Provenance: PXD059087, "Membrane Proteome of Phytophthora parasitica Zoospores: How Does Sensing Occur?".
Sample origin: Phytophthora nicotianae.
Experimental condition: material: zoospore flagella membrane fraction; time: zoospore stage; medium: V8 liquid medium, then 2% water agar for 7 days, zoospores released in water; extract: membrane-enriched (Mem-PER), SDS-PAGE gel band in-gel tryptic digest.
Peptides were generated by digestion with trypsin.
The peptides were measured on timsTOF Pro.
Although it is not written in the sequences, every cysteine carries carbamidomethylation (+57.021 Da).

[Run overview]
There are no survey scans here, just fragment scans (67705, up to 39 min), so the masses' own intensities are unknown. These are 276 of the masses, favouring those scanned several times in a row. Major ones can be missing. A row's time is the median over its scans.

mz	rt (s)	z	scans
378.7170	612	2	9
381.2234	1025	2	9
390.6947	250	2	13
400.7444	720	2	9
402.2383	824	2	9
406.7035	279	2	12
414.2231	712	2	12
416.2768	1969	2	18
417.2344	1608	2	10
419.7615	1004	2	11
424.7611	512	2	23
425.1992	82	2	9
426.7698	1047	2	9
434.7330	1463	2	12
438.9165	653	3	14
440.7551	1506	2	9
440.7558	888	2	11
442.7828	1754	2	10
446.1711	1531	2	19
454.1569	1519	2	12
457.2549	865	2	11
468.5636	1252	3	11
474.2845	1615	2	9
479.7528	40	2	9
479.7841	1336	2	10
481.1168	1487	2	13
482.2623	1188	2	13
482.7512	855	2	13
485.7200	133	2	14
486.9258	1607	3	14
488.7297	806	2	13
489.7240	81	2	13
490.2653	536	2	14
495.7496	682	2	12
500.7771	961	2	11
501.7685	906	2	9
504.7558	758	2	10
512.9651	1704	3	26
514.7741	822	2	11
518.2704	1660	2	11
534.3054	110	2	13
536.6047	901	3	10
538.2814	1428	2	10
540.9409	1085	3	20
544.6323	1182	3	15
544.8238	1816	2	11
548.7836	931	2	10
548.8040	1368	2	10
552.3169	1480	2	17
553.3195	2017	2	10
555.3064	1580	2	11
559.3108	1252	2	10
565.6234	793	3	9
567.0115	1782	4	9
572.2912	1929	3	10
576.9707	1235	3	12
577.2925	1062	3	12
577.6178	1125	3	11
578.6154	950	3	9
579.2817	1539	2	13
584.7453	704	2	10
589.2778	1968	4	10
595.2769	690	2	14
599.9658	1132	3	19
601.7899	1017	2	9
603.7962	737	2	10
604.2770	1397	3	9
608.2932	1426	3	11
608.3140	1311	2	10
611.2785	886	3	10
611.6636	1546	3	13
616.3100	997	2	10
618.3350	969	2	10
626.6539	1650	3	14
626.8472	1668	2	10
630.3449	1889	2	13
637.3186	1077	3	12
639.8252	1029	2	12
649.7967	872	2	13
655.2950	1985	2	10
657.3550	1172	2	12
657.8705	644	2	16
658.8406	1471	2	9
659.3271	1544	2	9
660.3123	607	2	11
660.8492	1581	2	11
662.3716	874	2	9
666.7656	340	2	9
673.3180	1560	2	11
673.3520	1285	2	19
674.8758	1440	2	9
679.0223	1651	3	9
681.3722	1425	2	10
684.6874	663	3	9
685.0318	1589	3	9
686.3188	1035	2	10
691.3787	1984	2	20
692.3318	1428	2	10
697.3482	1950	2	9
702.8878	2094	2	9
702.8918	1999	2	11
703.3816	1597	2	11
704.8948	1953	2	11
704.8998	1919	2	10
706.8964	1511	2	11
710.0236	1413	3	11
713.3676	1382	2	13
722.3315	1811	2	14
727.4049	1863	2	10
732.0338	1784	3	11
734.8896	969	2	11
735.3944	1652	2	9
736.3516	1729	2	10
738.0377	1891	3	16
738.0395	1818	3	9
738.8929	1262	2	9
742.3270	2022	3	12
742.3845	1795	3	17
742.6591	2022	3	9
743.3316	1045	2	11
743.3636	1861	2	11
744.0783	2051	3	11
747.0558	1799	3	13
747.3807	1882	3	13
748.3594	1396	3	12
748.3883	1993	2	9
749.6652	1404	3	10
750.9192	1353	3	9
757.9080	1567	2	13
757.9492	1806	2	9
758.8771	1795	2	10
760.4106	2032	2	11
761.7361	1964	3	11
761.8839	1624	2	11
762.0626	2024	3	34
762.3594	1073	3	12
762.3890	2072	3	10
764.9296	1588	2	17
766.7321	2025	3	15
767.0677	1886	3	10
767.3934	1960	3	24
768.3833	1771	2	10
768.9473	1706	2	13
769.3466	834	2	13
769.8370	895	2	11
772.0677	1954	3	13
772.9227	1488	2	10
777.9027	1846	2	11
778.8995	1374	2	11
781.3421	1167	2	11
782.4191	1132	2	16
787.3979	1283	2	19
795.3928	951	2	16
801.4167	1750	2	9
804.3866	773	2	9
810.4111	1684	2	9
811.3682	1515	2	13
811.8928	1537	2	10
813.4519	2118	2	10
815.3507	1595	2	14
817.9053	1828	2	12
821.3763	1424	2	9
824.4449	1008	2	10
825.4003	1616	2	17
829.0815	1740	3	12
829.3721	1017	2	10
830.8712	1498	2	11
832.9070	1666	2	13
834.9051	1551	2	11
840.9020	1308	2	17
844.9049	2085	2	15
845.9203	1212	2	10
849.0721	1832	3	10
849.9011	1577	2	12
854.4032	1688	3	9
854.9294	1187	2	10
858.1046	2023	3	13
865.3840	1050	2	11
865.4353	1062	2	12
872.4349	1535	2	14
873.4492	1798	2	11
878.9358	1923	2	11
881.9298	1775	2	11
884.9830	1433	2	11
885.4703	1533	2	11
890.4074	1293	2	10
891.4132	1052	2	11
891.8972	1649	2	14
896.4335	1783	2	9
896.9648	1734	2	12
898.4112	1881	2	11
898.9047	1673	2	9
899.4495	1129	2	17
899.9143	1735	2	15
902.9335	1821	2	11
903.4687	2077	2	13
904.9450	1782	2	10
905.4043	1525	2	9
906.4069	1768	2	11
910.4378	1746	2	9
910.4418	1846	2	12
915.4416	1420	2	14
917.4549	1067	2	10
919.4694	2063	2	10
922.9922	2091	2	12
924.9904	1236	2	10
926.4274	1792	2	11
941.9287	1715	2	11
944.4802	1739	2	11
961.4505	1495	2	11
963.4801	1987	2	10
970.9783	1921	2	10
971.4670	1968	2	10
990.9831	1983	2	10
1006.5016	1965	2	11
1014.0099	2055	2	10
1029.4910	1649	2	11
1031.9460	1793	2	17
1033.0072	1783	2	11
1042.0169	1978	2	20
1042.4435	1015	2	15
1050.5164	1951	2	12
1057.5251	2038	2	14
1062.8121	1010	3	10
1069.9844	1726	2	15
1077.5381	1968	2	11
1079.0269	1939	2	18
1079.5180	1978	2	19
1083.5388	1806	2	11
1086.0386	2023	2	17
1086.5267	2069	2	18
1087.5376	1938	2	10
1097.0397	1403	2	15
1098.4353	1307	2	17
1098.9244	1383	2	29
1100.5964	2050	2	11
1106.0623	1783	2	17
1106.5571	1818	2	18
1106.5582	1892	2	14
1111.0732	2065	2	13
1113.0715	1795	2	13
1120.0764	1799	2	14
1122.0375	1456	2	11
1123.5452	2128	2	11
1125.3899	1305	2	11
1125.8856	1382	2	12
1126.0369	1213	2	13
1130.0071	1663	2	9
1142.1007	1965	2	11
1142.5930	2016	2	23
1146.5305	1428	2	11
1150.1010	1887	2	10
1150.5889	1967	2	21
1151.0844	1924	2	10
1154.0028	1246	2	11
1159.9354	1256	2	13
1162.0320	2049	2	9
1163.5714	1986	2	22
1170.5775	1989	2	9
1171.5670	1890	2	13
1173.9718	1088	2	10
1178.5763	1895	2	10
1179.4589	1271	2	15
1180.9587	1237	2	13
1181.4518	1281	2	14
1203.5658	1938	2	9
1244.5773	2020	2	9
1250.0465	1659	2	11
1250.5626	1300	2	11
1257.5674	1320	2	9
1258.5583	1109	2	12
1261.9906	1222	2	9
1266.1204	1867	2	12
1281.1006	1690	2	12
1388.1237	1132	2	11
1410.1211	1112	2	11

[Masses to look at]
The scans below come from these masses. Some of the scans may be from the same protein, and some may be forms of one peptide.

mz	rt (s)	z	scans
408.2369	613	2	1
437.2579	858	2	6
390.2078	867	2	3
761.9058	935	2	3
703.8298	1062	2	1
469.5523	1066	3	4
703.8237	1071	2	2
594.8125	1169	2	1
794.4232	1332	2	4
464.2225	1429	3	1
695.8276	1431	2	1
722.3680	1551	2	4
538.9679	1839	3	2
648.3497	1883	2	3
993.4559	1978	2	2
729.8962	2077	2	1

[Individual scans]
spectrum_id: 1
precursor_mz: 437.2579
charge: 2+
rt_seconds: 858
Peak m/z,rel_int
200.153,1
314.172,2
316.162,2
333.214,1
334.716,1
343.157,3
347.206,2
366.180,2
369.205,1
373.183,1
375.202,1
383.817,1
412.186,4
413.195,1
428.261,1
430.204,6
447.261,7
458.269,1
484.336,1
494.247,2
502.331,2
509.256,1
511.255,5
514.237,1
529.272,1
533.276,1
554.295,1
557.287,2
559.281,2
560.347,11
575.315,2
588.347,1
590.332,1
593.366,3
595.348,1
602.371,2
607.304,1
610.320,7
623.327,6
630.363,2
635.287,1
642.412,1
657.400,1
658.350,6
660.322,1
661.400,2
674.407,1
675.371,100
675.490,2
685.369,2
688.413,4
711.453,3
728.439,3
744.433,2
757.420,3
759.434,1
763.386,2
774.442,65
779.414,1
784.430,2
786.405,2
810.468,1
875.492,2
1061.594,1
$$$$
Best match: VVDLNSVK (prob. 99%)
Annotated peaks:
314.172	b(3)
333.214	y(3)
428.261	precursor-18(2+)
447.261	y(4)
560.347	y(5)
610.320	b(6)-18
658.350	y(6)-17
675.371	y(6)
757.420	y(7)-17
774.442	y(7)

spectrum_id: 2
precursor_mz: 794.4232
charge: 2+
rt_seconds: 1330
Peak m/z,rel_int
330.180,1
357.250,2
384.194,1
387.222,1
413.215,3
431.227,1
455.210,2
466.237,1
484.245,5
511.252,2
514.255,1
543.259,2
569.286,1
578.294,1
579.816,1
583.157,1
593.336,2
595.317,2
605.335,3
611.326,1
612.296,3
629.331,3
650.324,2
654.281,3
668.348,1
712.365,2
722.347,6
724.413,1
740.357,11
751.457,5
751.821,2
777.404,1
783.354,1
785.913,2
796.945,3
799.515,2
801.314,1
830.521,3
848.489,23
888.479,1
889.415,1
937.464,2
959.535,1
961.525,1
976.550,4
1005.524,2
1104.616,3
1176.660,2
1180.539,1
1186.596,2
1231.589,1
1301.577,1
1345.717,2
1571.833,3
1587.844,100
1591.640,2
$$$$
Best match: TPDVAQQPPAPEIPK (prob. 90%)
Annotated peaks:
357.250	y(3)
466.237	b(5)-18
484.245	b(5)
511.252	internal PDVAQ
579.816	y(11)-17(2+)
612.296	b(6)
712.365	a(7)
722.347	b(7)-18
740.357	b(7)
785.913	precursor-17(2+)
848.489	y(8)
959.535	y(9)-17
976.550	y(9)
1104.616	y(10)
1231.589	b(12)
1587.844	precursor

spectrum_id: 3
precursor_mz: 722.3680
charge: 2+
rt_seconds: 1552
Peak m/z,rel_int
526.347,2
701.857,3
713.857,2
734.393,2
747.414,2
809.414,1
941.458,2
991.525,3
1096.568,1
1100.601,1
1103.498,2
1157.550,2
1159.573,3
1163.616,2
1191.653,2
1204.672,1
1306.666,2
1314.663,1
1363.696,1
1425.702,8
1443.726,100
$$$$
Best match: HDSLGTVEVPFSR (prob. 90%)
Annotated peaks:
713.857	precursor-17(2+)
734.393	y(6)
991.525	y(9)
1191.653	y(11)
1306.666	y(12)
1443.726	precursor

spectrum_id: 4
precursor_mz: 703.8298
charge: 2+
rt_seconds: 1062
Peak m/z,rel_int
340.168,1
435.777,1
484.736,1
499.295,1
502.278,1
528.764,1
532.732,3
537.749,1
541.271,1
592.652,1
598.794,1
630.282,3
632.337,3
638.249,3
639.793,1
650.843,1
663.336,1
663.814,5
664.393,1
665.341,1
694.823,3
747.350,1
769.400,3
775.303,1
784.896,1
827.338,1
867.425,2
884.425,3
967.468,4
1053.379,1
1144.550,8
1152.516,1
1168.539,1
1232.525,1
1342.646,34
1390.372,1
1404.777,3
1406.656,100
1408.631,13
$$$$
Best match: FDLM(+15.99)DHDTLQR (prob. 90%)
Annotated peaks:
499.295	y(4)-18
630.282	y(10)(2+)
632.337	y(5)
638.249	b(5)
694.823	precursor-18(2+)
769.400	y(6)
775.303	b(6)
884.425	y(7)
1144.550	y(9)
1232.525	b(10)

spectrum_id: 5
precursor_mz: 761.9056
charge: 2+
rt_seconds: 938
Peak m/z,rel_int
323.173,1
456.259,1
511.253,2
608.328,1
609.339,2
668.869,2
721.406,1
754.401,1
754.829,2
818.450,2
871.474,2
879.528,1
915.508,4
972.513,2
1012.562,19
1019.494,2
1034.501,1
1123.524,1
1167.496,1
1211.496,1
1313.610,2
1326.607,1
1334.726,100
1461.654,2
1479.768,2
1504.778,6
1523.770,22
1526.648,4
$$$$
Best match: STPPQPPPPPAPPSR (prob. 90%)
Annotated peaks:
323.173	internal PPQ
456.259	y(4)
511.253	b(5)
721.406	y(7)
818.450	y(8)
915.508	y(9)
1012.562	y(10)
1334.726	y(13)

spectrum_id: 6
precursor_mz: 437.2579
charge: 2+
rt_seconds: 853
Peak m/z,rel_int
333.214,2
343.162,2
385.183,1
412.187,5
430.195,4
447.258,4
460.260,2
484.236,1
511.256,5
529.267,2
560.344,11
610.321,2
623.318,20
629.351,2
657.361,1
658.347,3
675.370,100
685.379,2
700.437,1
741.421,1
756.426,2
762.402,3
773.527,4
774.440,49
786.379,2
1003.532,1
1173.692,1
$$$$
Same precursor as scan 1 and at about the same time. Recurring here: that scan's y(3), y(4), y(5), y(6) and y(7).
Best match: VVDLNSVK (prob. 99%)
Annotated peaks:
333.214	y(3)
343.162	internal DLN
430.195	internal DLNS
447.258	y(4)
560.344	y(5)
610.321	b(6)-18
657.361	y(6)-18
658.347	y(6)-17
675.370	y(6)
756.426	y(7)-18
774.440	y(7)

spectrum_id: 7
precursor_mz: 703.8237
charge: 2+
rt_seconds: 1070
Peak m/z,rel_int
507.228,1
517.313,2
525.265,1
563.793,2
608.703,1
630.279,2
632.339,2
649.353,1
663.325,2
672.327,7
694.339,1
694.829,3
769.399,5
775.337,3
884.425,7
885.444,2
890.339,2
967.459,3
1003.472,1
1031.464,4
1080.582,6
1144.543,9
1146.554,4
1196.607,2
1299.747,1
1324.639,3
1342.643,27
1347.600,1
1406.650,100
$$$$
Same precursor as scan 4 and at about the same time. The peaks in common include scan 4's y(5), y(6), y(7) and y(9).
Best match: FDLM(+15.99)DHDTLQR (prob. 99%)
Annotated peaks:
507.228	y(8)-18(2+)
517.313	y(4)
632.339	y(5)
769.399	y(6)
884.425	y(7)
890.339	b(7)
967.459	y(8)-64
1031.464	y(8)
1144.543	y(9)
1406.650	precursor

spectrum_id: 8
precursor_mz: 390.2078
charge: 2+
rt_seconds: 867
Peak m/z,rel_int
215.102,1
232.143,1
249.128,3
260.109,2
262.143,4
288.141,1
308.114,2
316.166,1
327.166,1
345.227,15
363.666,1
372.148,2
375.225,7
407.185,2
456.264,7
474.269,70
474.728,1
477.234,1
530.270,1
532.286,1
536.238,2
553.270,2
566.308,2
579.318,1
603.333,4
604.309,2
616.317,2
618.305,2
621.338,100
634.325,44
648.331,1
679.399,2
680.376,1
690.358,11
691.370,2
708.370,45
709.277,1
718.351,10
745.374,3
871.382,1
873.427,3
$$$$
Best match: ASFEIGR (prob. 99%)
Annotated peaks:
232.143	y(2)
345.227	y(3)
474.269	y(4)
477.234	internal SFEI
603.333	y(5)-18
604.309	y(5)-17
621.338	y(5)
690.358	y(6)-18
708.370	y(6)

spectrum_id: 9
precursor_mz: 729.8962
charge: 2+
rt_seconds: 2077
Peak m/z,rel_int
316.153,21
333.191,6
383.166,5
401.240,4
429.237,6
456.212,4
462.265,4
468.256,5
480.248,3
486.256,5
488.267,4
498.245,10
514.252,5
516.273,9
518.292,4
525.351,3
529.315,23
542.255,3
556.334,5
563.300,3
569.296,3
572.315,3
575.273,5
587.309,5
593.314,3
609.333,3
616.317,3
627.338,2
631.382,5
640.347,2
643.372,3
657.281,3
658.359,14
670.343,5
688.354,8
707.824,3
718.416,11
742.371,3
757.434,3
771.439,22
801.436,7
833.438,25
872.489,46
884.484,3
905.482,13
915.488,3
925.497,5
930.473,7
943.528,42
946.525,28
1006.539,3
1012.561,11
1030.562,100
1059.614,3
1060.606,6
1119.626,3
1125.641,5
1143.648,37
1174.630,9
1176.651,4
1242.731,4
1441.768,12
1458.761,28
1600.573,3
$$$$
Best match: TDVISATLEPVWK (prob. 99%)
Annotated peaks:
316.153	b(3)
333.191	y(2)
401.240	a(4)
429.237	b(4)
516.273	b(5)
529.315	y(4)
569.296	b(6)-18
572.315	y(10)(2+)
587.309	b(6)
640.347	y(5)-18
658.359	y(5)
670.343	b(7)-18
688.354	b(7)
771.439	y(6)
801.436	b(8)
872.489	y(7)
930.473	b(9)
943.528	y(8)
1012.561	y(9)-18
1030.562	y(9)
1125.641	y(10)-18
1143.648	y(10)
1242.731	y(11)

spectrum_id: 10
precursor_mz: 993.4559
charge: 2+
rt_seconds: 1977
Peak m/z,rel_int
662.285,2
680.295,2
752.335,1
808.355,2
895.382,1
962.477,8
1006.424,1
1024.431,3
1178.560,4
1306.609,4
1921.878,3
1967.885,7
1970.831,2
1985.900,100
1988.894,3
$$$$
Best match: M(+15.99)SSASTVQSEPIDEWFR (prob. 90%)
Annotated peaks:
662.285	b(7)-18
680.295	b(7)
752.335	y(5)
808.355	b(8)
895.382	b(9)
962.477	y(7)
1006.424	b(10)-18
1024.431	b(10)
1178.560	y(9)
1306.609	y(10)
1985.900	precursor

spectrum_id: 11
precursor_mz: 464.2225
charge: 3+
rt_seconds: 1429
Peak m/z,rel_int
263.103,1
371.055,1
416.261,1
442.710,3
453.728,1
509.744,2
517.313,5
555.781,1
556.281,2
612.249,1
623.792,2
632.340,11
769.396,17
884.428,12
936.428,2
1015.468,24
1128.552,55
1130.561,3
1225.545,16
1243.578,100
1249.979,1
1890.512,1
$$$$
Compared with scan 7, the neutral mass is about 15.99 Da lighter. The peaks in common include that scan's y(4), y(5), y(6) and y(7). Moved by the same mass: that scan's y(8) to 1015.468, y(9) to 1128.552.
Best match: FDLMDHDTLQR (prob. 99%)
Annotated peaks:
263.103	b(2)
416.261	y(3)
442.710	y(7)(2+)
517.313	y(4)
555.781	y(9)-18(2+)
632.340	y(5)
769.396	y(6)
884.428	y(7)
1015.468	y(8)
1128.552	y(9)
1243.578	y(10)

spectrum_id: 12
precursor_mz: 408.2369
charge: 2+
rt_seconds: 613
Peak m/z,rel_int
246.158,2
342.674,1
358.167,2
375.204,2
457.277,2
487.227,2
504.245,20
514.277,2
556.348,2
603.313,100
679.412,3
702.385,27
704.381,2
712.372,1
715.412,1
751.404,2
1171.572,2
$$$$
Best match: LVVEEAR (prob. 95%)
Annotated peaks:
246.158	y(2)
375.204	y(3)
504.245	y(4)
603.313	y(5)
702.385	y(6)

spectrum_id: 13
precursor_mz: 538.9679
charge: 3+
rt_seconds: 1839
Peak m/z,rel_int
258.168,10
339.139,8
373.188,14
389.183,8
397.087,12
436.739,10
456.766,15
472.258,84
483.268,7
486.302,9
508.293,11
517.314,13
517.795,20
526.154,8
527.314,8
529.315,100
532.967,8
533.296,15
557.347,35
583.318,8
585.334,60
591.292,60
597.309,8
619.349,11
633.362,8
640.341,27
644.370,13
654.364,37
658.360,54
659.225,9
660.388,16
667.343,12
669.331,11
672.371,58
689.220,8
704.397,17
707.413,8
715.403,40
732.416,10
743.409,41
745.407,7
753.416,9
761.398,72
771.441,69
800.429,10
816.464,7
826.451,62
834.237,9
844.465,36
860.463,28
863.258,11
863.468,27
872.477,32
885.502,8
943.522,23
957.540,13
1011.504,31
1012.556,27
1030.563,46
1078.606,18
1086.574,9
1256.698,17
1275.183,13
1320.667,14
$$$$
Relative to scan 9, the neutral mass is about 156.10 Da heavier. Recurring here: that scan's y(4), y(5), y(6), y(7), y(8) and y(9). Shifted by that mass: scan 9's b(3) to 472.258 (b(4) here), b(4) to 585.334 (b(5) here), b(5) to 672.371 (b(6) here), b(6) to 743.409 (b(7) here), b(7) to 844.465 (b(8) here).
Best match: RTDVISATLEPVWK (prob. 99%)
Annotated peaks:
373.188	b(3)
436.739	y(7)(2+)
472.258	b(4)
529.315	y(4)
532.967	precursor-18(3+)
533.296	precursor-17(3+)
557.347	a(5)
583.318	b(11)-18(2+)
585.334	b(5)
640.341	y(5)-18
654.364	b(6)-18
658.360	y(5)
672.371	b(6)
743.409	b(7)
753.416	y(6)-18
771.441	y(6)
816.464	a(8)
826.451	b(8)-18
844.465	b(8)
872.477	y(7)
943.522	y(8)
957.540	b(9)
1012.556	y(9)-18
1030.563	y(9)
1086.574	b(10)

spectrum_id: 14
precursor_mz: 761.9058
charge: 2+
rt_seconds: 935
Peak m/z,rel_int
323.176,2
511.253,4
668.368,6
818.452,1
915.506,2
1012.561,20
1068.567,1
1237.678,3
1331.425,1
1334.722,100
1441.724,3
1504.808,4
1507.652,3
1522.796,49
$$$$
The same precursor as scan 5 and at about the same time. The peaks in common include that scan's b(5), y(8), y(9), y(10) and y(13).
Best match: STPPQPPPPPAPPSR (prob. 90%)
Annotated peaks:
511.253	b(5)
818.452	y(8)
915.506	y(9)
1012.561	y(10)
1237.678	y(12)
1334.722	y(13)
1522.796	precursor

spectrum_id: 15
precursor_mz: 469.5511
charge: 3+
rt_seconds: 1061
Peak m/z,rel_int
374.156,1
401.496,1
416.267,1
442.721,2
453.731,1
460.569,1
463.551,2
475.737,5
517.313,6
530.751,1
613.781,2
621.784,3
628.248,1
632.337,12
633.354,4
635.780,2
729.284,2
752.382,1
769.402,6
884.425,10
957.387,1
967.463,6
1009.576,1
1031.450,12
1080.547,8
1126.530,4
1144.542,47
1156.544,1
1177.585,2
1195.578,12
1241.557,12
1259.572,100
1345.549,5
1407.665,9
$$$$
Same neutral mass as scan 7, in a different charge state and at about the same time. Shared peaks include that scan's y(4), y(5), y(6), y(7), y(8) and y(9).
Best match: FDLM(+15.99)DHDTLQR (prob. 99%)
Annotated peaks:
416.267	y(3)
442.721	y(7)(2+)
463.551	precursor-18(3+)
517.313	y(4)
621.784	y(10)-17(2+)
632.337	y(5)
752.382	y(6)-17
769.402	y(6)
884.425	y(7)
967.463	y(8)-64
1031.450	y(8)
1080.547	y(9)-64
1126.530	y(9)-18
1144.542	y(9)
1195.578	y(10)-64
1241.557	y(10)-18
1259.572	y(10)

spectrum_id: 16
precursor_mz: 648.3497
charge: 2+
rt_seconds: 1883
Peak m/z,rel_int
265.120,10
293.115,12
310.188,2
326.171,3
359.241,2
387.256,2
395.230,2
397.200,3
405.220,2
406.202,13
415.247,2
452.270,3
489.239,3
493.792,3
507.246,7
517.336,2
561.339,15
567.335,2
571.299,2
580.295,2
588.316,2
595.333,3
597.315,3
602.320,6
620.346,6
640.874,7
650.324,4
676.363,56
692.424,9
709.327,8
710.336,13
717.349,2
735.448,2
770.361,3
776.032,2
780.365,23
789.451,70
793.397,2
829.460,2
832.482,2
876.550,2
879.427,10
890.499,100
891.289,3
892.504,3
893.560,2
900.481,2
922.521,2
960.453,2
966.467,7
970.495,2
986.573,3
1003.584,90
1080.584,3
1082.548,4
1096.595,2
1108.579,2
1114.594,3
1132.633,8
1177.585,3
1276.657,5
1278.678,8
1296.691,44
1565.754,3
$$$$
Best match: YELTLDSSVLR (prob. 99%)
Annotated peaks:
265.120	a(2)
293.115	b(2)
395.230	y(7)(2+)
406.202	b(3)
489.239	b(4)-18
507.246	b(4)
561.339	y(5)
602.320	b(5)-18
676.363	y(6)
717.349	b(6)-18
789.451	y(7)
890.499	y(8)
1003.584	y(9)
1132.633	y(10)

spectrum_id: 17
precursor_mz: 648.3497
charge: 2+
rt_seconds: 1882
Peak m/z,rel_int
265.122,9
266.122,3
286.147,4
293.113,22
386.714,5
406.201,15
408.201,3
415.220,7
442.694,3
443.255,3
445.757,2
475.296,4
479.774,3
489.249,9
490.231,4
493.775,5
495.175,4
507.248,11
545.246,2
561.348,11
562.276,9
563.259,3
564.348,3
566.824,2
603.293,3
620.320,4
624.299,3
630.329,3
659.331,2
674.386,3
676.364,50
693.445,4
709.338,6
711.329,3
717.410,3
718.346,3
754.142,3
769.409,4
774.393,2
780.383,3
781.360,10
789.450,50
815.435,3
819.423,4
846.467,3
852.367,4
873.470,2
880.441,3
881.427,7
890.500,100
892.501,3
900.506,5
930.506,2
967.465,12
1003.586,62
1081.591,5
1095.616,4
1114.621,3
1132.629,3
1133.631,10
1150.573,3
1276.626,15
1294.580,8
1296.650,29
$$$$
The same precursor as scan 16 and at about the same time. Recurring here: scan 16's b(3), b(4), y(5), y(6), y(7), y(8), y(9) and y(10).
Best match: YELTLDSSVLR (prob. 99%)
Annotated peaks:
265.122	a(2)
293.113	b(2)
386.714	y(7)-17(2+)
406.201	b(3)
443.255	internal LTLD
445.757	y(8)(2+)
493.775	y(9)-17(2+)
507.248	b(4)
561.348	y(5)
566.824	y(10)(2+)
659.331	y(6)-17
676.364	y(6)
789.450	y(7)
873.470	y(8)-17
890.500	y(8)
1003.586	y(9)
1114.621	y(10)-18
1132.629	y(10)

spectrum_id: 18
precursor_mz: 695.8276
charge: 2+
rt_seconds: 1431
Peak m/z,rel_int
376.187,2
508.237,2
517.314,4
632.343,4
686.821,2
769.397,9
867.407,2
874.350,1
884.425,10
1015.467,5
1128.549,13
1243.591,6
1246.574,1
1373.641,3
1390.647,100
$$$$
The same neutral mass as scan 11, in a different charge state and at about the same time. Recurring here: scan 11's y(4), y(5), y(6), y(7), y(8), y(9) and y(10).
Best match: FDLMDHDTLQR (prob. 99%)
Annotated peaks:
376.187	b(3)
508.237	y(8)(2+)
517.314	y(4)
632.343	y(5)
686.821	precursor-18(2+)
769.397	y(6)
867.407	y(7)-17
874.350	b(7)
884.425	y(7)
1015.467	y(8)
1128.549	y(9)
1243.591	y(10)
1390.647	precursor

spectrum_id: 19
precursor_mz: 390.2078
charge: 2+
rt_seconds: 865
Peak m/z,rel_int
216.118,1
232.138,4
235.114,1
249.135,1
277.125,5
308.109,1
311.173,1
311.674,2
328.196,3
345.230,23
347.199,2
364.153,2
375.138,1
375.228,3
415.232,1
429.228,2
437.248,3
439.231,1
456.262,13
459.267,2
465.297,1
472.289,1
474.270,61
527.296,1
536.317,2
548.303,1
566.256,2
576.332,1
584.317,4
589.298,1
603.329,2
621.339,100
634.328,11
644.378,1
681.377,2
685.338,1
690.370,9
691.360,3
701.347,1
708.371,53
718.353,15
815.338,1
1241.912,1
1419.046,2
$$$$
Same precursor as scan 8 and at about the same time. Recurring here: that scan's y(3), y(4), y(5) and y(6).
Best match: ASFEIGR (prob. 99%)
Annotated peaks:
311.173	y(5)(2+)
328.196	y(3)-17
345.230	y(3)
364.153	internal SFE
456.262	y(4)-18
474.270	y(4)
603.329	y(5)-18
621.339	y(5)
708.371	y(6)

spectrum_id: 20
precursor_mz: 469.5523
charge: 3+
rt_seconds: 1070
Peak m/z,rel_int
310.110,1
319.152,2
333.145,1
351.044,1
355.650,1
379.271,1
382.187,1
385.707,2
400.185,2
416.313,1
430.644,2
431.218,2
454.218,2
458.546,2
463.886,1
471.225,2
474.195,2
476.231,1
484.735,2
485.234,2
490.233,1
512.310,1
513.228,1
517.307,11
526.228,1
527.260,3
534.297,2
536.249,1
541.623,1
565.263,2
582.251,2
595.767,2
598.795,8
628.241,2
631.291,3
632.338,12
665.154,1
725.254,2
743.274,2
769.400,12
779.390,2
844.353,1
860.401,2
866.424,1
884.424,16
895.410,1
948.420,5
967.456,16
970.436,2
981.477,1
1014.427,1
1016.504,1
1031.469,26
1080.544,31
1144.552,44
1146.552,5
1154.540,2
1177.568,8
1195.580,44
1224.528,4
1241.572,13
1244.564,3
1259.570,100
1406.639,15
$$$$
The same neutral mass as scan 7, at another charge and at about the same time. Shared peaks include that scan's y(4), y(5), y(6), y(7), y(8) and y(9).
Best match: FDLM(+15.99)DHDTLQR (prob. 99%)
Annotated peaks:
382.187	y(9)(3+)
517.307	y(4)
632.338	y(5)
769.400	y(6)
866.424	y(7)-18
884.424	y(7)
967.456	y(8)-64
1014.427	y(8)-17
1031.469	y(8)
1080.544	y(9)-64
1144.552	y(9)
1195.580	y(10)-64
1241.572	y(10)-18
1259.570	y(10)
1406.639	precursor

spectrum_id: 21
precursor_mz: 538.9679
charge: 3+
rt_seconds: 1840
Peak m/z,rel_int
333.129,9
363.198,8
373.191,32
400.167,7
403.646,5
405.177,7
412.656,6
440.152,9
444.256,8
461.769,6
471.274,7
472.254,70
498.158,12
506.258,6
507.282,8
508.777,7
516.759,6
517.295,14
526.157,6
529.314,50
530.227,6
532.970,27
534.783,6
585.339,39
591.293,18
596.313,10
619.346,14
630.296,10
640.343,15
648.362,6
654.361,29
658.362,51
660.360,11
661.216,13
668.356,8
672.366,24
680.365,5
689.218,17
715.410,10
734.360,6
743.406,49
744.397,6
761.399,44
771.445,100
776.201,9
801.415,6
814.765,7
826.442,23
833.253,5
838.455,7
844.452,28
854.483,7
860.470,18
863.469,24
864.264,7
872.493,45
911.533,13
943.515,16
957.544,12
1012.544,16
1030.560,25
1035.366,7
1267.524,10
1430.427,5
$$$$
The same precursor as scan 13 and at about the same time. Shared peaks include scan 13's b(8), b(9), y(4), y(5), y(6), y(7), y(8) and y(9).
Best match: RTDVISATLEPVWK (prob. 99%)
Annotated peaks:
363.198	b(7)-18(2+)
444.256	a(4)
472.254	b(4)
529.314	y(4)
532.970	precursor-18(3+)
534.783	b(10)-18(2+)
585.339	b(5)
640.343	y(5)-18
654.361	b(6)-18
658.362	y(5)
672.366	b(6)
715.410	a(7)
743.406	b(7)
771.445	y(6)
826.442	b(8)-18
844.452	b(8)
854.483	y(7)-18
872.493	y(7)
943.515	y(8)
957.544	b(9)
1012.544	y(9)-18
1030.560	y(9)

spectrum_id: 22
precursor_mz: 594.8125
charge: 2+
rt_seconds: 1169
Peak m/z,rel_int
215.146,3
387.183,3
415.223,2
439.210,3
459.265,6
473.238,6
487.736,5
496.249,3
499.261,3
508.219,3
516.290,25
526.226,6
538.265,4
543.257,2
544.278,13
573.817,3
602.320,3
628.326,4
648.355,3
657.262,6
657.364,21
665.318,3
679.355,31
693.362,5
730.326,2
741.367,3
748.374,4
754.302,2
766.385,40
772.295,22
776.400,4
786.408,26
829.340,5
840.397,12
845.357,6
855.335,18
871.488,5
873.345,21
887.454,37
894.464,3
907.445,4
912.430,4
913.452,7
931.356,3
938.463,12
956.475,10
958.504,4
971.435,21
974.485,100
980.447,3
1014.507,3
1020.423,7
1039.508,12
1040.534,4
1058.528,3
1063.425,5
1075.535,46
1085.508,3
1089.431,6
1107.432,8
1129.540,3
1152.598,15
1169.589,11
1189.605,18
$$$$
Best match: LTSTELAYYK (prob. 99%)
Annotated peaks:
415.223	internal TELA
473.238	y(3)
538.265	y(9)(2+)
544.278	y(4)
657.364	y(5)
786.408	y(6)
887.454	y(7)
956.475	y(8)-18
974.485	y(8)
1075.535	y(9)

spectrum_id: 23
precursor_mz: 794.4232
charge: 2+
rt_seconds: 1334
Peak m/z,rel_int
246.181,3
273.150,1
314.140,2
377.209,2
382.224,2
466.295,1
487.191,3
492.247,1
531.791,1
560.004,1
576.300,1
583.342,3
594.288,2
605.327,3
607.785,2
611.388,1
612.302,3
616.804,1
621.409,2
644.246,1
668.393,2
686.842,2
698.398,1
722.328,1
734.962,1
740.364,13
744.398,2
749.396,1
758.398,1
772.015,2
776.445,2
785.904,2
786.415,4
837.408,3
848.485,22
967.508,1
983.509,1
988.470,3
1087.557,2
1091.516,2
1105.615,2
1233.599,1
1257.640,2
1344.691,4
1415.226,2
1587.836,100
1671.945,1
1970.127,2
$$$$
Same precursor as scan 2 and at about the same time. Recurring here: scan 2's b(6), b(7) and y(8).
Best match: TPDVAQQPPAPEIPK (prob. 90%)
Annotated peaks:
314.140	b(3)
492.247	internal PPAPE
583.342	y(5)
594.288	b(6)-18
612.302	b(6)
740.364	b(7)
785.904	precursor-17(2+)
837.408	b(8)
848.485	y(8)
988.470	b(10)-17
1087.557	y(10)-17
1344.691	b(13)
1587.836	precursor

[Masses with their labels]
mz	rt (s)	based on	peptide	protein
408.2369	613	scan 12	LVVEEAR	Uncharacterized protein (W2MT33)
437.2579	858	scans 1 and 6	VVDLNSVK	Uncharacterized protein (W2MT33)
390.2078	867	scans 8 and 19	ASFEIGR	Uncharacterized protein (W2MT33)
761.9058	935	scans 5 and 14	STPPQPPPPPAPPSR	Uncharacterized protein (W2MT33)
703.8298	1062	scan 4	FDLM(+15.99)DHDTLQR	a variant or close relative of Uncharacterized protein (W2MT33)
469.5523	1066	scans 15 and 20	FDLM(+15.99)DHDTLQR	a variant or close relative of Uncharacterized protein (W2MT33)
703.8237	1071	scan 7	FDLM(+15.99)DHDTLQR	a variant or close relative of Uncharacterized protein (W2MT33)
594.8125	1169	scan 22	LTSTELAYYK	Uncharacterized protein (W2MT33)
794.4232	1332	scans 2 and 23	TPDVAQQPPAPEIPK	Uncharacterized protein (W2MT33)
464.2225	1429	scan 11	FDLMDHDTLQR	a variant or close relative of Uncharacterized protein (W2MT33)
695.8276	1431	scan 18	FDLMDHDTLQR	a variant or close relative of Uncharacterized protein (W2MT33)
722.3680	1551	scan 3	HDSLGTVEVPFSR	Uncharacterized protein (W2MT33)
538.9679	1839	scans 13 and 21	RTDVISATLEPVWK	Uncharacterized protein (W2MT33)
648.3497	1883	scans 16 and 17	YELTLDSSVLR	Uncharacterized protein (W2MT33)
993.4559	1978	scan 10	M(+15.99)SSASTVQSEPIDEWFR	Uncharacterized protein (W2MT33)
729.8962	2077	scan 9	TDVISATLEPVWK	Uncharacterized protein (W2MT33)

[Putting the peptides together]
- Scans 1, 2, 3, 4, 5, 6, 7, 8, 9, 10, 11, 12, 13, 14, 15, 16, 17, 18, 19, 20, 21, 22 and 23: 12 peptides of Uncharacterized protein (L914_15106, W2MT33) or of its close relatives.